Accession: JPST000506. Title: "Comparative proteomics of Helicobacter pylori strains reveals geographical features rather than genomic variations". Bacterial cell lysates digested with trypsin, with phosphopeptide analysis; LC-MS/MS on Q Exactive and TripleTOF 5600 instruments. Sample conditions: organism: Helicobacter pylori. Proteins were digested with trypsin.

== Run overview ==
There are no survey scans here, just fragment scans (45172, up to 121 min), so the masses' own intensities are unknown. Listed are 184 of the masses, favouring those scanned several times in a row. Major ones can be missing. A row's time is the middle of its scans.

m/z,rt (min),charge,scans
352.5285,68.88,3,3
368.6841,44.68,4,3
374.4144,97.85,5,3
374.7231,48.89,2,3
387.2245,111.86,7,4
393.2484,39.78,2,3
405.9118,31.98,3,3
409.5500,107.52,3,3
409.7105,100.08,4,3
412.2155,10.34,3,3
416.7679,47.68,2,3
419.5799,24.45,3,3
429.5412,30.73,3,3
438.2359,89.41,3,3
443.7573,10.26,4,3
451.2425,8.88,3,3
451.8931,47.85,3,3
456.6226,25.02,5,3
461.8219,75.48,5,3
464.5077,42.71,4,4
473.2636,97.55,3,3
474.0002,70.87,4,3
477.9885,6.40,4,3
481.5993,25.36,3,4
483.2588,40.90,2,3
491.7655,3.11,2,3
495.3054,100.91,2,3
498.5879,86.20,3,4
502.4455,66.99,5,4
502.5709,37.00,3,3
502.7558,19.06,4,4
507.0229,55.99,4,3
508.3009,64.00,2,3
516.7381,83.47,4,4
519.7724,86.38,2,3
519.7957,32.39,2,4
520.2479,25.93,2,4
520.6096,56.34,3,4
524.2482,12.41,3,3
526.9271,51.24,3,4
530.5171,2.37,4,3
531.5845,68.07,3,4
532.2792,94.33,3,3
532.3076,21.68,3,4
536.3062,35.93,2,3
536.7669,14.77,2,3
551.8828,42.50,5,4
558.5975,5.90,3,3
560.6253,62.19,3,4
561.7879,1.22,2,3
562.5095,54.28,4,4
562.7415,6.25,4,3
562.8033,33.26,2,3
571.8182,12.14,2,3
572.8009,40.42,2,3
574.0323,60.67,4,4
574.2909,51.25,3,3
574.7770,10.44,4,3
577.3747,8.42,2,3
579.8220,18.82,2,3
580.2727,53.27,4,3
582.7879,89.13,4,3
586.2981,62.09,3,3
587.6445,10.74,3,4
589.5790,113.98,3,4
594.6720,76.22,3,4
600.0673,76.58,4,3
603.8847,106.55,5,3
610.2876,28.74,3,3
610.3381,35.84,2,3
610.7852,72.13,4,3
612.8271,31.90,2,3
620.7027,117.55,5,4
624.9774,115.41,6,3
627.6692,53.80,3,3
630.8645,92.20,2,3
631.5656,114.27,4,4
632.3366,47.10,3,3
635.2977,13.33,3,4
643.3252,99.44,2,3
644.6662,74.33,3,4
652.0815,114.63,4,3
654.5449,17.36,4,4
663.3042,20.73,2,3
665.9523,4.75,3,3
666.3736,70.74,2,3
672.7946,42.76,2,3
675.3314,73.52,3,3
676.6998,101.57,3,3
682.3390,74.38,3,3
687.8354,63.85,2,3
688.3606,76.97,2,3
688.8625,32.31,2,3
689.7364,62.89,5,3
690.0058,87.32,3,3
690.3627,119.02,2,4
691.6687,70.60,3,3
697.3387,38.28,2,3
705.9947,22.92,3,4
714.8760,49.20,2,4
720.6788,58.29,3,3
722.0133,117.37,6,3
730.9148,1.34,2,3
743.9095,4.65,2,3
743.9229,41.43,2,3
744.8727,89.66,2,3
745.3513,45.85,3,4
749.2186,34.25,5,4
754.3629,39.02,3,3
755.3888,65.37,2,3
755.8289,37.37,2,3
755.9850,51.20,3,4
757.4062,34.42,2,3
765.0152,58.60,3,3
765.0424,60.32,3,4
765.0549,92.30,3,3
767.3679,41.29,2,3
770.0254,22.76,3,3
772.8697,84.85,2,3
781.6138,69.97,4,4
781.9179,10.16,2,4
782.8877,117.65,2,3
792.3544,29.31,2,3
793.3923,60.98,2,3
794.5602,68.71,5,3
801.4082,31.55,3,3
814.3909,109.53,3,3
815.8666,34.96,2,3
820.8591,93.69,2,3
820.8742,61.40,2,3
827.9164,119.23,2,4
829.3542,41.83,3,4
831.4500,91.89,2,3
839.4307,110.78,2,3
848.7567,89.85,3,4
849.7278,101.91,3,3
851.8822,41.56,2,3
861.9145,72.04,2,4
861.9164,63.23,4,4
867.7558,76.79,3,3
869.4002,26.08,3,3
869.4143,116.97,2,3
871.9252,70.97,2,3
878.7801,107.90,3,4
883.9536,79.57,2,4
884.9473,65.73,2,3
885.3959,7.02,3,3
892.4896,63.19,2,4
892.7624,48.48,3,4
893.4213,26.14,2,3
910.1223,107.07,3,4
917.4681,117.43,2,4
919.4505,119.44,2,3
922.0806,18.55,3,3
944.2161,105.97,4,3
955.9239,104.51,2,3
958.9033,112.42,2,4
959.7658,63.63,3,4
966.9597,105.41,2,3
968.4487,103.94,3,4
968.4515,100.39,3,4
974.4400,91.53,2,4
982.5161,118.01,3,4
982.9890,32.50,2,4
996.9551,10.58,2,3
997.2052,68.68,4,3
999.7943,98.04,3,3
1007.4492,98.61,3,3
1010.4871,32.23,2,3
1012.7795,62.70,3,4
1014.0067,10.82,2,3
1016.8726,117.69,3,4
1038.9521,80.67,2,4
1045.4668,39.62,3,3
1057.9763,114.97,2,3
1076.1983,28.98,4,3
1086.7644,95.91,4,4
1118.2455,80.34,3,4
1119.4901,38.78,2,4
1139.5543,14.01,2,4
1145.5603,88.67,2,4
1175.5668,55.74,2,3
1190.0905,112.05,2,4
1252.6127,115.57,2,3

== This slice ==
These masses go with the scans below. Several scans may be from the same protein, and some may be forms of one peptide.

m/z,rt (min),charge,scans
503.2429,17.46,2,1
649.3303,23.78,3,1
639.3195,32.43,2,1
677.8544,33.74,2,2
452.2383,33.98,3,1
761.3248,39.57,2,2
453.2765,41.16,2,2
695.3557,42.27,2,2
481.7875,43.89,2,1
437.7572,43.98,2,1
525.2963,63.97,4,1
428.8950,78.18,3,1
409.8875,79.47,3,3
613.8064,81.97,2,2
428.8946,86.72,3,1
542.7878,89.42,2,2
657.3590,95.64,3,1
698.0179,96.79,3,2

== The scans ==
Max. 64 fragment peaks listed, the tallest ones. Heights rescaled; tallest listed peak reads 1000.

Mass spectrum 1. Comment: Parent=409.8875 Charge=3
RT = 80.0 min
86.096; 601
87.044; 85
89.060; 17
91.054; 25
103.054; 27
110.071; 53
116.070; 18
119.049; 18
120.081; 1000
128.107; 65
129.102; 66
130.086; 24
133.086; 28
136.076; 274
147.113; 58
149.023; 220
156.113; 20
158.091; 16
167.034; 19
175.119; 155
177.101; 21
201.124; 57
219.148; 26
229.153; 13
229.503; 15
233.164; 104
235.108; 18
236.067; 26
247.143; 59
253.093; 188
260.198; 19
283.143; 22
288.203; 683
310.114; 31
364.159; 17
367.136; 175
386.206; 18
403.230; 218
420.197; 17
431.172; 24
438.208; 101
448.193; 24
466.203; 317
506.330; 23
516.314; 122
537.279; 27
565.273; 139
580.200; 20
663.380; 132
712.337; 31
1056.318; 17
Assigned peaks:
175.119,y1 +R
288.203,y2 +L
403.230,y3 +D
516.314,y4 +I
663.380,y5 +F
253.093,b2 +DH
310.114,b3 +G
367.136,b4 +G
466.203,b5 +V
565.273,b6 +V
283.143,b6++
712.337,b7 +F
158.091,y1-NH3
386.206,y3-NH3
448.193,b5-H2O
438.208,a5
537.279,a6
219.148,internal VF-CO
247.143,internal VF
86.096,imm L/I
110.071,imm H
120.081,imm F
Interpretation: DHGGVVFIDLR (0.99)

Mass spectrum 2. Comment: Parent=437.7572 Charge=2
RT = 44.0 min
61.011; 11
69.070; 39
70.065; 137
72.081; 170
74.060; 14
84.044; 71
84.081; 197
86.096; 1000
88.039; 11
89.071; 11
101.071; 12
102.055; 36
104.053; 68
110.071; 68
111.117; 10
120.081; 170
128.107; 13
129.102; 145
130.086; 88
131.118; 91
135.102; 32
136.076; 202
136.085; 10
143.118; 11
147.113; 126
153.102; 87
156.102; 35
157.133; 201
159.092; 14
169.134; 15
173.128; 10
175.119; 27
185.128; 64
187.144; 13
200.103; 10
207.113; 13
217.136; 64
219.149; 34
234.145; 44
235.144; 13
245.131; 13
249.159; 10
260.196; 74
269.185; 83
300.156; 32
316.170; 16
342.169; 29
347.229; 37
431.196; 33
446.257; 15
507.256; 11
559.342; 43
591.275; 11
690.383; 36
Assigned peaks:
147.113,y1 +K
260.196,y2 +L
446.257,y4 +AD
559.342,y5 +I
690.383,y6 +M
185.128,b2 +AL
316.170,b3 +M
129.102,y1-H2O
130.086,y1-NH3
157.133,a2
217.136,internal LM-CO
245.131,internal LM
300.156,internal IAD
431.196,internal MIAD
84.081,imm K-NH3
86.096,imm L/I
88.039,imm D
104.053,imm M
Interpretation: ALMIADLK (0.98)

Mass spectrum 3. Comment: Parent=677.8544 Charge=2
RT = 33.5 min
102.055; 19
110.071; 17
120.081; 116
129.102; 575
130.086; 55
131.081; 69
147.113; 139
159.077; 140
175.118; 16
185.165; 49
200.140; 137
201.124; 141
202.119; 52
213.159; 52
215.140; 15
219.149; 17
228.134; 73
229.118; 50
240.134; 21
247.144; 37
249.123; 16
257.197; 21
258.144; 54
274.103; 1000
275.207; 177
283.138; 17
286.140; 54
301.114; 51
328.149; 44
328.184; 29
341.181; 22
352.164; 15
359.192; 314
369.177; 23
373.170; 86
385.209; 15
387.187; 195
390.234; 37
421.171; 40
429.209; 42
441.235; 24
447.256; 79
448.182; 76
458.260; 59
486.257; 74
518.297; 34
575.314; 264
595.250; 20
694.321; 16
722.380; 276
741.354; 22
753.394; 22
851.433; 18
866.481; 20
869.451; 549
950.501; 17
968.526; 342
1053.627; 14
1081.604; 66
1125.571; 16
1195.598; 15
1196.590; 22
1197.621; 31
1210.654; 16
Assigned peaks:
147.113,y1 +K
275.207,y2 +K
390.234,y3 +D
447.256,y4 +G
518.297,y5 +A
575.314,y6 +G
722.380,y7 +F
869.451,y8 +F
968.526,y9 +V
1081.604,y10 +I
159.077,b2 +TG
274.103,b3 +D
387.187,b4 +I
486.257,b5 +V
129.102,y1-H2O
130.086,y1-NH3
257.197,y2-H2O
851.433,y8-H2O
950.501,y9-H2O
369.177,b4-H2O
131.081,a2
359.192,a4
458.260,a5
185.165,internal IV-CO
201.124,internal DI-CO
213.159,internal IV
219.149,internal VF-CO
229.118,internal DI
247.144,internal VF
286.140,internal GDI
301.114,internal GAGD
328.184,internal DIV
352.164,internal FFG
385.209,internal GDIV
120.081,imm F
Interpretation: TGDIVFFGAGDKK (0.99)

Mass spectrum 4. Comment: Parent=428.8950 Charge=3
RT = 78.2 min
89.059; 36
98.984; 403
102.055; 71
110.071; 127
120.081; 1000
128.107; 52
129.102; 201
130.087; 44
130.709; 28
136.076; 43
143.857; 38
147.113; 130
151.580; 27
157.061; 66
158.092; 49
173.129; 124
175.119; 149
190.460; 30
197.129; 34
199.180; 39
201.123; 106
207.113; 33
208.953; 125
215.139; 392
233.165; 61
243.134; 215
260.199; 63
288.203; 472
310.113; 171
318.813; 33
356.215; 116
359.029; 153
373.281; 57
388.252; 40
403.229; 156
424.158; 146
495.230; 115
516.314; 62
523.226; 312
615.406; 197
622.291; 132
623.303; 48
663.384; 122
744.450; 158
Assigned peaks:
175.119,y1 +R
288.203,y2 +L
403.229,y3 +D
516.314,y4 +I
663.384,y5 +F
310.113,b2 +[Carbamidomethyl]-DH
424.158,b4 +GG
523.226,b5 +V
622.291,b6 +V
158.092,y1-NH3
495.230,a5
110.071,imm H
120.081,imm F
Interpretation: [Carbamidomethyl]-DHGGVVFIDLR (0.35); else DH[Carbamidomethyl]GGVVFIDLR (0.30); else D[Carbamidomethyl]HGGVVFIDLR (0.10)
Localization is not certain.

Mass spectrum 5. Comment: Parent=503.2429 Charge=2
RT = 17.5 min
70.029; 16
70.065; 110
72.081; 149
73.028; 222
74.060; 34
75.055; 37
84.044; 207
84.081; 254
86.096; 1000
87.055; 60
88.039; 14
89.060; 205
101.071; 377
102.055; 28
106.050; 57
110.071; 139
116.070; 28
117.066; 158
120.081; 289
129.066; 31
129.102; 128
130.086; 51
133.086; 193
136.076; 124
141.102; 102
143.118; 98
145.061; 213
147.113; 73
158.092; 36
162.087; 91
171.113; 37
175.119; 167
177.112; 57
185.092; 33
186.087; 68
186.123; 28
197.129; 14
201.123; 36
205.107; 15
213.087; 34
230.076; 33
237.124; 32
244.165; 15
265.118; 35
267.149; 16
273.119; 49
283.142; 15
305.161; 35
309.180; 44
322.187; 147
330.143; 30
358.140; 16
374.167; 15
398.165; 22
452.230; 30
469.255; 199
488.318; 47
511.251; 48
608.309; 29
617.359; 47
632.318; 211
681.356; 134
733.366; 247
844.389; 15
Assigned peaks:
175.119,y1 +R
322.187,y2 +F
469.255,y3 +F
632.318,y4 +Y
733.366,y5 +T
145.061,b2 +SG
273.119,b3 +Q
374.167,b4 +T
158.092,y1-NH3
305.161,y2-NH3
452.230,y3-NH3
117.066,a2
74.060,imm T
84.044,imm Q-NH3
101.071,imm Q
120.081,imm F
136.076,imm Y
Interpretation: SGQTYFFR (0.99)

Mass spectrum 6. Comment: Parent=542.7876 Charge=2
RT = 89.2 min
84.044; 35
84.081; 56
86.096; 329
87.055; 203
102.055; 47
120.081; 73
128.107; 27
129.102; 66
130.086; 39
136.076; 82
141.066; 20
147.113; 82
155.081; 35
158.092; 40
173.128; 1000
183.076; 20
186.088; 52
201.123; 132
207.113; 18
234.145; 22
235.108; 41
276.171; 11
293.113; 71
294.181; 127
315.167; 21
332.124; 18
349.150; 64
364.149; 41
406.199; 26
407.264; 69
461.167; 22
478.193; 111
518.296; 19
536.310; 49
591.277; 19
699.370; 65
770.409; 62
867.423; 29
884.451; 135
Assigned peaks:
147.113,y1 +K
294.181,y2 +F
407.264,y3 +I
536.310,y4 +E
699.370,y5 +Y
770.409,y6 +A
884.451,y7 +N
201.123,b2 +SL
315.167,b3 +N
129.102,y1-H2O
130.086,y1-NH3
276.171,y2-H2O
518.296,y4-H2O
867.423,y7-NH3
173.128,a2
158.092,internal NA-CO
186.088,internal NA
207.113,internal AY-CO
235.108,internal AY
293.113,internal YE
349.150,internal NAY
364.149,internal AYE
406.199,internal YEI
478.193,internal NAYE
84.044,imm E-H2O
84.081,imm K-NH3
86.096,imm L/I
87.055,imm N
102.055,imm E
120.081,imm F
136.076,imm Y
Interpretation: SLNAYEIFK (0.99)

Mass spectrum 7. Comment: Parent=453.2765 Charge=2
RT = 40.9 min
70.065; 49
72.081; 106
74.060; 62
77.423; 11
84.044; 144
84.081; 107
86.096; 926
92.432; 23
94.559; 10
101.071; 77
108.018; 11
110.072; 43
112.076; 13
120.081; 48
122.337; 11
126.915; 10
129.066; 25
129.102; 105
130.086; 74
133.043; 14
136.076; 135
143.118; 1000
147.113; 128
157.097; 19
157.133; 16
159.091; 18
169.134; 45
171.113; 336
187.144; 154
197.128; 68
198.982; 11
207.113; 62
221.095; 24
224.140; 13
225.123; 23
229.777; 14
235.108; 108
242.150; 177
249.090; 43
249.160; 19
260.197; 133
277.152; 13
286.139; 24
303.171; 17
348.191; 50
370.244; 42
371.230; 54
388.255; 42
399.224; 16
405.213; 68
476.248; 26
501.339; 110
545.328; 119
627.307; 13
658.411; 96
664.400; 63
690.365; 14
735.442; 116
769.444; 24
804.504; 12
Assigned peaks:
147.113,y1 +K
260.197,y2 +I
388.255,y3 +Q
501.339,y4 +L
664.400,y5 +Y
735.442,y6 +A
171.113,b2 +GL
242.150,b3 +A
405.213,b4 +Y
129.102,y1-H2O
130.086,y1-NH3
370.244,y3-H2O
371.230,y3-NH3
224.140,b3-H2O
143.118,a2
207.113,internal AY-CO
235.108,internal AY
249.160,internal YL-CO
277.152,internal YL
348.191,internal LAY
476.248,internal AYLQ
84.044,imm Q-NH3
84.081,imm K-NH3
86.096,imm L/I
101.071,imm Q
136.076,imm Y
Interpretation: GLAYLQIK (0.99)

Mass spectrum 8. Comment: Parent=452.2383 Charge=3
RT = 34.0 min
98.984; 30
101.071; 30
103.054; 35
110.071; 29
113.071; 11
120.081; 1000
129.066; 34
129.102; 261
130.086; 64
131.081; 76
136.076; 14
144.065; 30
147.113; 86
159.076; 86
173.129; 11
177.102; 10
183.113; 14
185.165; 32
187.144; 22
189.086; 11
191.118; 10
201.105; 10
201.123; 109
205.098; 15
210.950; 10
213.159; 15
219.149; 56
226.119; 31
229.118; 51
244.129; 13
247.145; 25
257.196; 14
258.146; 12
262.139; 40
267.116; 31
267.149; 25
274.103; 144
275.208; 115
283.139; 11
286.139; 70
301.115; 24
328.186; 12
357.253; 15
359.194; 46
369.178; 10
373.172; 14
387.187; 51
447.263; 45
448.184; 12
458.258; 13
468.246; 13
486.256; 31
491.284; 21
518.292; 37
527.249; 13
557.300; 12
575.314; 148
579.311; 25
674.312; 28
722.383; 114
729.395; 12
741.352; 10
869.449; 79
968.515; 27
Same neutral mass as scan 3, at another charge. Shared peaks include scan 3's b5, y1, y2, y5, y6, y7, y8 and y9.
Assigned peaks:
147.113,y1 +K
275.208,y2 +K
518.292,y5 +AGD
575.314,y6 +G
722.383,y7 +F
869.449,y8 +F
968.515,y9 +V
159.076,b2 +TG
274.103,b3 +D
387.187,b4 +I
486.256,b5 +V
129.102,y1-H2O
130.086,y1-NH3
257.196,y2-H2O
557.300,y6-H2O
369.178,b4-H2O
468.246,b5-H2O
131.081,a2
359.194,a4
458.258,a5
101.071,internal GA-CO
129.066,internal GA
177.102,internal FG-CO
185.165,internal IV-CO
201.123,internal DI-CO
205.098,internal FG
213.159,internal IV
219.149,internal VF-CO
229.118,internal DI
244.129,internal DK
247.145,internal VF
286.139,internal GDI
301.115,internal GAGD
328.186,internal DIV
120.081,imm F
Interpretation: TGDIVFFGAGDKK (0.99)

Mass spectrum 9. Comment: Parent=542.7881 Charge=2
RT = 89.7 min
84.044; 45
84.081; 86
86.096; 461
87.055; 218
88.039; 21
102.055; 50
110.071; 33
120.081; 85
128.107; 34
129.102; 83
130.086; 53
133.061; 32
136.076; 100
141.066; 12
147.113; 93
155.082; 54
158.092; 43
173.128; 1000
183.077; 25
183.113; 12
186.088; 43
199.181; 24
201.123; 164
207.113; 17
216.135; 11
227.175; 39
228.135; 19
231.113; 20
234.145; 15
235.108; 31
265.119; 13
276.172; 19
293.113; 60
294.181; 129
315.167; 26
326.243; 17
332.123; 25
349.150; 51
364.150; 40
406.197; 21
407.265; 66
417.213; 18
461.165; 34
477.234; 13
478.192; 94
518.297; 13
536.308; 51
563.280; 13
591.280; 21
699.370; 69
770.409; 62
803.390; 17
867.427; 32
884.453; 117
The same precursor as scan 6. Recurring here: that scan's b3, y1, y2, y3, y4, y5, y6 and y7.
Assigned peaks:
147.113,y1 +K
294.181,y2 +F
407.265,y3 +I
536.308,y4 +E
699.370,y5 +Y
770.409,y6 +A
884.453,y7 +N
201.123,b2 +SL
315.167,b3 +N
129.102,y1-H2O
130.086,y1-NH3
276.172,y2-H2O
518.297,y4-H2O
867.427,y7-NH3
183.113,b2-H2O
173.128,a2
158.092,internal NA-CO
186.088,internal NA
207.113,internal AY-CO
228.135,internal LN
235.108,internal AY
265.119,internal YE-CO
293.113,internal YE
349.150,internal NAY
364.150,internal AYE
406.197,internal YEI
477.234,internal AYEI
478.192,internal NAYE
84.044,imm E-H2O
84.081,imm K-NH3
86.096,imm L/I
87.055,imm N
102.055,imm E
120.081,imm F
136.076,imm Y
Interpretation: SLNAYEIFK (0.99)

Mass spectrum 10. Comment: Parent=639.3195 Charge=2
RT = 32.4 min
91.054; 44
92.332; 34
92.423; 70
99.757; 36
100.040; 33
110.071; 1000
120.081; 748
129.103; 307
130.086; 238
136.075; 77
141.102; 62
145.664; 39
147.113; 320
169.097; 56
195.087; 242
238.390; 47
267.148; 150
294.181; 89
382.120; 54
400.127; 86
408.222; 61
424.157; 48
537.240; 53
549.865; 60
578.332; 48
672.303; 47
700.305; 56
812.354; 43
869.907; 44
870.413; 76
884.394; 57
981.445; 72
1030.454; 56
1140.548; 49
Assigned peaks:
147.113,y1 +K
294.181,y2 +F
408.222,y3 +N
578.332,y5 +GL
195.087,b2 +HG
424.157,b4 +ND
537.240,b5 +L
700.305,b6 +Y
870.413,b8 +GL
129.103,y1-H2O
130.086,y1-NH3
110.071,imm H
120.081,imm F
136.075,imm Y
Interpretation: HGNDLYGLNFK (0.99)

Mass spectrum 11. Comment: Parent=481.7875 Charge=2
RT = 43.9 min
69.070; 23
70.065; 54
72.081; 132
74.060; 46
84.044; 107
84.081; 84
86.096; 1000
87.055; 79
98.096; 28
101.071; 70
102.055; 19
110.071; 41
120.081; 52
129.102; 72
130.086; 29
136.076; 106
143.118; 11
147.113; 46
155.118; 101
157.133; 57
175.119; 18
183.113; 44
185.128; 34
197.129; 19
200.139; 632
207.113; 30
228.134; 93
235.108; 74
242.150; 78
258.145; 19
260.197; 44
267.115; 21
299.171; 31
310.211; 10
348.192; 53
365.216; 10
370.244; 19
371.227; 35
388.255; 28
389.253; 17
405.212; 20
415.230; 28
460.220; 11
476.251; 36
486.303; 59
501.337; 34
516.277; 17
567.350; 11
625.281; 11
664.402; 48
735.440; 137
Relative to scan 7, this peptide measures about 57.02 Da heavier. The peaks in common include that scan's y1, y2, y3, y4, y5 and y6. Moved by the same mass: scan 7's b2 to 228.134, b3 to 299.171.
Assigned peaks:
147.113,y1 +K
260.197,y2 +I
388.255,y3 +Q
501.337,y4 +L
664.402,y5 +Y
735.440,y6 +A
228.134,b2 +[Carbamidomethyl]-GL
299.171,b3 +A
129.102,y1-H2O
130.086,y1-NH3
370.244,y3-H2O
371.227,y3-NH3
87.055,a1
200.139,a2
157.133,internal LA-CO
185.128,internal LA
207.113,internal AY-CO
235.108,internal AY
242.150,internal LQ
348.192,internal LAY
405.212,internal YLQ
476.251,internal AYLQ
84.044,imm Q-NH3
84.081,imm K-NH3
86.096,imm L/I
101.071,imm Q
136.076,imm Y
Interpretation: [Carbamidomethyl]-GLAYLQIK (0.70)

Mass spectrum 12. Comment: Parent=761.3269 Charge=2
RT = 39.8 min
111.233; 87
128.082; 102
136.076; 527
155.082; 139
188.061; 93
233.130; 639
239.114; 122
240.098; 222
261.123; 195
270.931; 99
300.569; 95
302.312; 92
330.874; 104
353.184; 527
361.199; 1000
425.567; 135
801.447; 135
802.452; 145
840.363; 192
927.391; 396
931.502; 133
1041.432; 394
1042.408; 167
Assigned peaks:
361.199,y2 +WR
840.363,y6
927.391,y7 +S
1041.432,y8 +N
155.082,internal GP
233.130,internal PY-CO
261.123,internal PY
136.076,imm Y
Interpretation: YGPYNSNYSDWR (0.90)

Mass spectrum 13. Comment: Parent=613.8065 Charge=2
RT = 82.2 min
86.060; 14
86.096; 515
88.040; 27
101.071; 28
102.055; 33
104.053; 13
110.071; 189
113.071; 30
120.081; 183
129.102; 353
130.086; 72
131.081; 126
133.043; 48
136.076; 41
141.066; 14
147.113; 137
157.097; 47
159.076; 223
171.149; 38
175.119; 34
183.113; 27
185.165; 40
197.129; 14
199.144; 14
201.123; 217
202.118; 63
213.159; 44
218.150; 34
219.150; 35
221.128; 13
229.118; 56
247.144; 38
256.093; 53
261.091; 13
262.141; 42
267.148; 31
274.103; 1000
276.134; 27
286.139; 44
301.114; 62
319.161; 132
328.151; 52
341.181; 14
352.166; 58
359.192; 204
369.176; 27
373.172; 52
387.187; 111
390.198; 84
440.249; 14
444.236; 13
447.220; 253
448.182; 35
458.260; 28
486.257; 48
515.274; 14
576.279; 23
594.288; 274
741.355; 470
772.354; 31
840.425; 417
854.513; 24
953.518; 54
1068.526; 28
Relative to scan 8, the neutral mass is about 128.09 Da lighter. Recurring here: scan 8's b2, b3, b4, b5 and y1. Shifted by that mass: scan 8's y5 to 390.198 (y4 here), y6 to 447.220 (y5 here), y7 to 594.288 (y6 here), y8 to 741.355 (y7 here), y9 to 840.425 (y8 here).
Assigned peaks:
147.113,y1 +K
262.141,y2 +D
319.161,y3 +G
390.198,y4 +A
447.220,y5 +G
594.288,y6 +F
741.355,y7 +F
840.425,y8 +V
1068.526,y10 +DI
159.076,b2 +TG
274.103,b3 +D
387.187,b4 +I
486.257,b5 +V
129.102,y1-H2O
130.086,y1-NH3
373.172,y4-NH3
576.279,y6-H2O
141.066,b2-H2O
256.093,b3-H2O
369.176,b4-H2O
131.081,a2
359.192,a4
458.260,a5
185.165,internal IV-CO
201.123,internal DI-CO
213.159,internal IV
219.150,internal VF-CO
229.118,internal DI
247.144,internal VF
276.134,internal FGA
286.139,internal GDI
301.114,internal GAGD
352.166,internal FFG
86.096,imm L/I
88.040,imm D
120.081,imm F
Interpretation: TGDIVFFGAGDK (0.99)

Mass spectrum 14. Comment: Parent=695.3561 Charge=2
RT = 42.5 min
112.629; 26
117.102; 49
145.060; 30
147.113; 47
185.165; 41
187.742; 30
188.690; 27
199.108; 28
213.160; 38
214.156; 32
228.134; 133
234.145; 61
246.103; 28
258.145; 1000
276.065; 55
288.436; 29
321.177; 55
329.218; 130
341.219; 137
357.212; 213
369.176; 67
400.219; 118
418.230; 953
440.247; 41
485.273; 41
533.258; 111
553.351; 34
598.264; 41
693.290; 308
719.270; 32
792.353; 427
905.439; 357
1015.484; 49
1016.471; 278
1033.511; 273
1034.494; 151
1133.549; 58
Assigned peaks:
147.113,y1 +K
234.145,y2 +S
321.177,y3 +S
418.230,y4 +P
533.258,y5 +D
693.290,y6 +C[Carbamidomethyl]
792.353,y7 +V
905.439,y8 +L
1033.511,y9 +Q
145.060,b2 +SG
258.145,b3 +L
357.212,b4 +V
485.273,b5 +Q
400.219,y4-H2O
1015.484,y9-H2O
1016.471,y9-NH3
329.218,a4
185.165,internal LV-CO
213.160,internal LV
228.134,internal VQ
276.065,internal C[Carbamidomethyl]D
341.219,internal LVQ
Interpretation: SGLVQLVC[Carbamidomethyl]DPSSK (0.99)

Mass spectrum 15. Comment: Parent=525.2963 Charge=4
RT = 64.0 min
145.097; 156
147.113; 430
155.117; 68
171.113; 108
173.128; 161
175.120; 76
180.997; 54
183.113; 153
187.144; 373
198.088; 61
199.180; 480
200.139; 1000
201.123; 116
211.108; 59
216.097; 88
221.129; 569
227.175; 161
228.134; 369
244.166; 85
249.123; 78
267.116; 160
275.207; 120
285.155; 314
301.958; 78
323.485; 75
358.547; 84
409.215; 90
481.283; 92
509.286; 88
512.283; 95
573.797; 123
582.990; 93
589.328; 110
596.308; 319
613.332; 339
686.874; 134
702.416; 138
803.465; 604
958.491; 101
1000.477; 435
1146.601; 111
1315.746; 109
Assigned peaks:
147.113,y1 +K
275.207,y2 +K
573.797,y10++
686.874,y12++ +LL
228.134,b2 +NL
285.155,b3 +G
512.283,b5 +IN
613.332,b6 +T
211.108,b2-NH3
596.308,b6-NH3
200.139,a2
171.113,internal LG
173.128,internal LS-CO
183.113,internal LS-H2O
198.088,internal NT-H2O
199.180,internal LL-CO
201.123,internal LS
216.097,internal NT
227.175,internal LL
Interpretation: NLGINTLLLSGDNRENVKK (0.90)

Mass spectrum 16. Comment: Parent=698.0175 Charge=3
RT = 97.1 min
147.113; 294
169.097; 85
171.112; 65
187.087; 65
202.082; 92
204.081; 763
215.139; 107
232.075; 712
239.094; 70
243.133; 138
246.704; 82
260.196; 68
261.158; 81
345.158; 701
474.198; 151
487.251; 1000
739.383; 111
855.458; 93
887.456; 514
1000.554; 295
Assigned peaks:
147.113,y1 +K
487.251,y4 +PQD
887.456,y8
1000.554,y9 +I
232.075,b2 +C[Carbamidomethyl]A
345.158,b3 +L
474.198,b4 +E
187.087,y3-NH3++
739.383,b7-H2O
204.081,a2
171.112,internal LG
202.082,internal SN
215.139,internal LE-CO
243.133,internal LE
Interpretation: C[Carbamidomethyl]ALELGIDGYISNAKPQDK (0.90)

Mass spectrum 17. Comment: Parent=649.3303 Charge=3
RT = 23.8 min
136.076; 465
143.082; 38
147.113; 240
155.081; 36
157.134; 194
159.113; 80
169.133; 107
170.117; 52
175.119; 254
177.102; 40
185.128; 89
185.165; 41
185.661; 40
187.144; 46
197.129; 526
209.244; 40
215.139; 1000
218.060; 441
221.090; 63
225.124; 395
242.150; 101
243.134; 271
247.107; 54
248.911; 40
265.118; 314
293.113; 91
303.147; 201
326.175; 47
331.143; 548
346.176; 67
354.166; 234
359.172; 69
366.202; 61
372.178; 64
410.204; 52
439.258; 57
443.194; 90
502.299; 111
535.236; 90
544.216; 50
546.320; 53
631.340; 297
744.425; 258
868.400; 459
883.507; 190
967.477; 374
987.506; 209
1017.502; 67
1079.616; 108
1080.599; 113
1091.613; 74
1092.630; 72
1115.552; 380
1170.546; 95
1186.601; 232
Assigned peaks: -
Interpretation: none found

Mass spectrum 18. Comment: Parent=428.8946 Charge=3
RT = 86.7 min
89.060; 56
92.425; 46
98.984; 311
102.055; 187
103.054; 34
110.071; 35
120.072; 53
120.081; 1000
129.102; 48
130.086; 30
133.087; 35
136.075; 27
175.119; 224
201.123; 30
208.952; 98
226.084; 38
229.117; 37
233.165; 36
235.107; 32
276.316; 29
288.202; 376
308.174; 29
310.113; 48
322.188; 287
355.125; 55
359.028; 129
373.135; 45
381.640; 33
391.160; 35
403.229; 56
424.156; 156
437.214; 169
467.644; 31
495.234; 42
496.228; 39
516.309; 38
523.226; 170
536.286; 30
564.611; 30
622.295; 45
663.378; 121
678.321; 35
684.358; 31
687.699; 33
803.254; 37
Compared with scan 1, this peptide measures about 57.02 Da heavier. Shared peaks include scan 1's y1, y2, y3, y4 and y5. Moved by the same mass: that scan's b2 to 310.113, b4 to 424.156, b5 to 523.226, b6 to 622.295.
Assigned peaks:
175.119,y1 +R
288.202,y2 +L
403.229,y3 +D
516.309,y4 +I
663.378,y5 +F
310.113,b2 +[Carbamidomethyl]-DH
424.156,b4 +GG
523.226,b5 +V
622.295,b6 +V
201.123,internal ID-CO
229.117,internal ID
110.071,imm H
120.081,imm F
Interpretation: [Carbamidomethyl]-DHGGVVFIDLR (0.50); else DH[Carbamidomethyl]GGVVFIDLR (0.20)
Localization is not certain.

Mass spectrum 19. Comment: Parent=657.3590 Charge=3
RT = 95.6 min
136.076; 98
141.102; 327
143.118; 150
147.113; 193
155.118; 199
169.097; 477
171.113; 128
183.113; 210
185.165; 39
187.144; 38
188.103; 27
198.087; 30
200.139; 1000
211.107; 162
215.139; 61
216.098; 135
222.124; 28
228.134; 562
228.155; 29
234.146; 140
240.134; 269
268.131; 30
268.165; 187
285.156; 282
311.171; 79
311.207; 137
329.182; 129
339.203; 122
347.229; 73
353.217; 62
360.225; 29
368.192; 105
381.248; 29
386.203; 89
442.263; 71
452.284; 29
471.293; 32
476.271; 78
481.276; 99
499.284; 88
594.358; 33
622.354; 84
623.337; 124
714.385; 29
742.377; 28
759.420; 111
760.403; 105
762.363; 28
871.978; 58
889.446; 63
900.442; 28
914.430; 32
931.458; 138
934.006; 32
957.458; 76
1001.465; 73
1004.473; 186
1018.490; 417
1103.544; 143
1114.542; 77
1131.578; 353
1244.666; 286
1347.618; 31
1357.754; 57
Relative to scan 15, this peptide measures about 128.10 Da lighter. Recurring here: scan 15's b2, b3 and y1.
Assigned peaks:
147.113,y1 +K
360.225,y3 +NV
759.420,y6 +NRE
931.458,y8 +GD
1018.490,y9 +S
1131.578,y10 +L
1244.666,y11 +L
1357.754,y12 +L
871.978,y16++
228.134,b2 +NL
285.156,b3 +G
742.377,y6-NH3
914.430,y8-NH3
1001.465,y9-NH3
1114.542,y10-NH3
211.107,b2-NH3
268.131,b3-NH3
200.139,a2
143.118,internal LG-CO
171.113,internal LG
187.144,internal TL-CO
188.103,internal NT-CO
198.087,internal NT-H2O
215.139,internal TL
216.098,internal NT
311.171,internal INT-H2O
329.182,internal INT
386.203,internal GINT
Interpretation: NLGINTLLLSGDNRENVK (0.98)
Further peaks fit a co-eluting peptide: APAVLGNNEVDEHFELSK, charge 3, m/z 656.99; its peaks: b2 169.097, y2 234.146, b3 240.134, b4 339.203, y3 347.229, y4 476.271, y5 623.337, y6 760.403, y7 889.446, y8 1004.473, y9 1103.544

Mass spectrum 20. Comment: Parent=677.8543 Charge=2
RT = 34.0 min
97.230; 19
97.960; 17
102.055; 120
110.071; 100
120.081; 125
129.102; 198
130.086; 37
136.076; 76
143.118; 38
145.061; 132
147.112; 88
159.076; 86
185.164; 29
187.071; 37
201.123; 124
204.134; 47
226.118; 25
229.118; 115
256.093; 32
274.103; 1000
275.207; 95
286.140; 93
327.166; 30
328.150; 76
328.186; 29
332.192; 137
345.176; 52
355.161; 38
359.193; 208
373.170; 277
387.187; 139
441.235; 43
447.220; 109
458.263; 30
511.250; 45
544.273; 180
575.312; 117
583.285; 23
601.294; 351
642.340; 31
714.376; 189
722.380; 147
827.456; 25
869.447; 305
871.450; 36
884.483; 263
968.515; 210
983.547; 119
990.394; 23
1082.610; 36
Same precursor as scan 3. The peaks in common include scan 3's b3, b4, y1, y2, y6, y7, y8 and y9.
Assigned peaks:
147.112,y1 +K
275.207,y2 +K
575.312,y6
722.380,y7 +F
869.447,y8 +F
968.515,y9 +V
159.076,b2 +TG
274.103,b3 +D
387.187,b4 +I
129.102,y1-H2O
130.086,y1-NH3
256.093,b3-H2O
359.193,a4
201.123,internal DI-CO
229.118,internal DI
286.140,internal GDI
328.186,internal DIV
120.081,imm F
Interpretation: TGDIVFFGAGDKK (0.99)

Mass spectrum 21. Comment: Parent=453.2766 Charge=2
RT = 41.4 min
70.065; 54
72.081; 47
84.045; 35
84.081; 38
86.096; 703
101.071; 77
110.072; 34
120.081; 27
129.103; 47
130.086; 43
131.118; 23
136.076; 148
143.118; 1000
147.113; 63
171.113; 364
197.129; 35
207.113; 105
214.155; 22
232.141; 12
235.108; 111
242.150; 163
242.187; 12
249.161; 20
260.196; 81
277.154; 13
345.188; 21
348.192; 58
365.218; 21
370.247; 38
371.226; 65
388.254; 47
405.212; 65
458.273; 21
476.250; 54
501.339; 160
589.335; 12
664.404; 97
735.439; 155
The same precursor as scan 7. Shared peaks include scan 7's b3, b4, y1, y2, y3, y4, y5 and y6.
Assigned peaks:
147.113,y1 +K
260.196,y2 +I
388.254,y3 +Q
501.339,y4 +L
664.404,y5 +Y
735.439,y6 +A
171.113,b2 +GL
242.150,b3 +A
405.212,b4 +Y
129.103,y1-H2O
130.086,y1-NH3
242.187,y2-H2O
370.247,y3-H2O
371.226,y3-NH3
143.118,a2
214.155,a3
207.113,internal AY-CO
235.108,internal AY
249.161,internal YL-CO
277.154,internal YL
348.192,internal LAY
476.250,internal AYLQ
84.045,imm Q-NH3
84.081,imm K-NH3
86.096,imm L/I
101.071,imm Q
136.076,imm Y
Interpretation: GLAYLQIK (0.99)

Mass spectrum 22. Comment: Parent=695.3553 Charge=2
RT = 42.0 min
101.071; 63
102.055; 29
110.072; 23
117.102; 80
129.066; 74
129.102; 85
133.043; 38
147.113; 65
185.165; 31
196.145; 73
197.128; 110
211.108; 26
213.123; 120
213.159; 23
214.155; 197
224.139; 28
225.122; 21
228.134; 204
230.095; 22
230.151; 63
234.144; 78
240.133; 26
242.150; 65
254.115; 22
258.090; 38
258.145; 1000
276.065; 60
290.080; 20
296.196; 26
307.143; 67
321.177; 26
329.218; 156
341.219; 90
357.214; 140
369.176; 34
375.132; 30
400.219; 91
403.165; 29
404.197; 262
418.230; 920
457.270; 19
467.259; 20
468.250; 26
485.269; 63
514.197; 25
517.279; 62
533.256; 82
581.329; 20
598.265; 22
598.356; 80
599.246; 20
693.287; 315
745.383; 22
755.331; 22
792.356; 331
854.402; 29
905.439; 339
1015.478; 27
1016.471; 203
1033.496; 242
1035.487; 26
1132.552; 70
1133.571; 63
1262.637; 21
The same precursor as scan 14. The peaks in common include that scan's y2, y3, y4, y5, y6, y7, y8 and y9.
Assigned peaks:
147.113,y1 +K
234.144,y2 +S
321.177,y3 +S
418.230,y4 +P
533.256,y5 +D
693.287,y6 +C[Carbamidomethyl]
792.356,y7 +V
905.439,y8 +L
1033.496,y9 +Q
258.145,b3 +SGL
357.214,b4 +V
485.269,b5 +Q
598.356,b6 +L
129.102,y1-H2O
400.219,y4-H2O
1015.478,y9-H2O
1016.471,y9-NH3
240.133,b3-H2O
467.259,b5-H2O
468.250,b5-NH3
581.329,b6-NH3
230.151,a3
329.218,a4
185.165,internal LV-CO
213.159,internal LV
214.155,internal QL-CO
228.134,internal VQ
242.150,internal QL
276.065,internal C[Carbamidomethyl]D
341.219,internal LVQ
375.132,internal VC[Carbamidomethyl]D
101.071,imm Q
133.043,imm C(cam)
Interpretation: SGLVQLVC[Carbamidomethyl]DPSSK (0.99)

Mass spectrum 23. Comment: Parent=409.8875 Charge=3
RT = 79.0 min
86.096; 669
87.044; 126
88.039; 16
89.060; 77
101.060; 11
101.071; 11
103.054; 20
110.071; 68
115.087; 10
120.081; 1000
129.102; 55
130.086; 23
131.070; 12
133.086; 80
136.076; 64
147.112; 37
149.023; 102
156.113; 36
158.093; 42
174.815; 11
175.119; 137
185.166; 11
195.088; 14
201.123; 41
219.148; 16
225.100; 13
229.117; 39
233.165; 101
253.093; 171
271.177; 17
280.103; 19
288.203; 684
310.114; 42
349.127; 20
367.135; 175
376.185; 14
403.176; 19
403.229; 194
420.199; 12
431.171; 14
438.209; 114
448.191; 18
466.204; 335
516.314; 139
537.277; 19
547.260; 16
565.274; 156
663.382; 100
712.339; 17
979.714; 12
Same precursor as scan 1. Shared peaks include scan 1's b5, b6, b7, y1, y2, y3, y4 and y5.
Assigned peaks:
175.119,y1 +R
288.203,y2 +L
403.229,y3 +D
516.314,y4 +I
663.382,y5 +F
253.093,b2 +DH
310.114,b3 +G
367.135,b4 +G
466.204,b5 +V
565.274,b6 +V
712.339,b7 +F
158.093,y1-NH3
271.177,y2-NH3
349.127,b4-H2O
448.191,b5-H2O
547.260,b6-H2O
88.039,a1
225.100,a2
438.209,a5
537.277,a6
195.088,internal HG
201.123,internal ID-CO
229.117,internal ID
376.185,internal FID
86.096,imm L/I
110.071,imm H
120.081,imm F
Interpretation: DHGGVVFIDLR (0.99)

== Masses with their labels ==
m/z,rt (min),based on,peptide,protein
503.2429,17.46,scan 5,SGQTYFFR,Outer membrane beta-barrel protein HofD (A0AB36KAJ1)
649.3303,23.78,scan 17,not assigned,-
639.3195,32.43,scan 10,HGNDLYGLNFK,Outer membrane beta-barrel protein (A0A1A9GTB0)
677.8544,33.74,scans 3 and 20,TGDIVFFGAGDKK,aspS
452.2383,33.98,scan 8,TGDIVFFGAGDKK,aspS
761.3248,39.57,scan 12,YGPYNSNYSDWR,Outer membrane beta-barrel protein (A0A1A9GTB0)
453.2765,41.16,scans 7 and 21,GLAYLQIK,aspS
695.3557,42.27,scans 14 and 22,SGLVQLVC[Carbamidomethyl]DPSSK,aspS
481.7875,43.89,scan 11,[Carbamidomethyl]-GLAYLQIK (uncertain),"aspS, if the peptide is right"
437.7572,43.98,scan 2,ALMIADLK,Outer membrane beta-barrel protein HofD (A0AB36KAJ1)
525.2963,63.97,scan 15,NLGINTLLLSGDNRENVKK,Copper-transporting ATPase (A0A496J9S5)
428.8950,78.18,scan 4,[Carbamidomethyl]-DHGGVVFIDLR (only a guess),"aspS, if the peptide is right"
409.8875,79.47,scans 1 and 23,DHGGVVFIDLR,aspS
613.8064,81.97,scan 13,TGDIVFFGAGDK,aspS
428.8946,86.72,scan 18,[Carbamidomethyl]-DHGGVVFIDLR (uncertain),"aspS, if the peptide is right"
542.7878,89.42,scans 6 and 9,SLNAYEIFK,aspS
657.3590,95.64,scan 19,NLGINTLLLSGDNRENVK,Copper-transporting ATPase (A0A496J9S5)
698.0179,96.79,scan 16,C[Carbamidomethyl]ALELGIDGYISNAKPQDK,Copper-transporting ATPase (A0A496J9S5)

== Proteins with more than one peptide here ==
- Scans 1, 3, 6, 7, 8, 9, 13, 14, 20, 21, 22 and 23: 6 peptides of Aspartate--tRNA(Asp/Asn) ligase (aspS, A0AAE7P6W5). These scans cover residues 29-39, 42-54, 131-139, 350-357 and 385-397 of its 577 residues. Scans 4, 11 and 18 may belong here too.
- Scans 2 and 5: 2 peptides of Outer membrane beta-barrel protein HofD (B0X41_07110, A0AB36KAJ1). These scans cover residues 235-242 and 314-321 of its 481 residues.
- Scans 10 and 12: 2 peptides of Outer membrane beta-barrel protein (B0X56_08200, A0A1A9GTB0). These scans cover residues 35-57 of its 186 residues.
- Scans 15, 16 and 19: 3 peptides of Copper-transporting ATPase (DD776_05790, A0A496J9S5). These scans cover residues 571-608 of its 741 residues.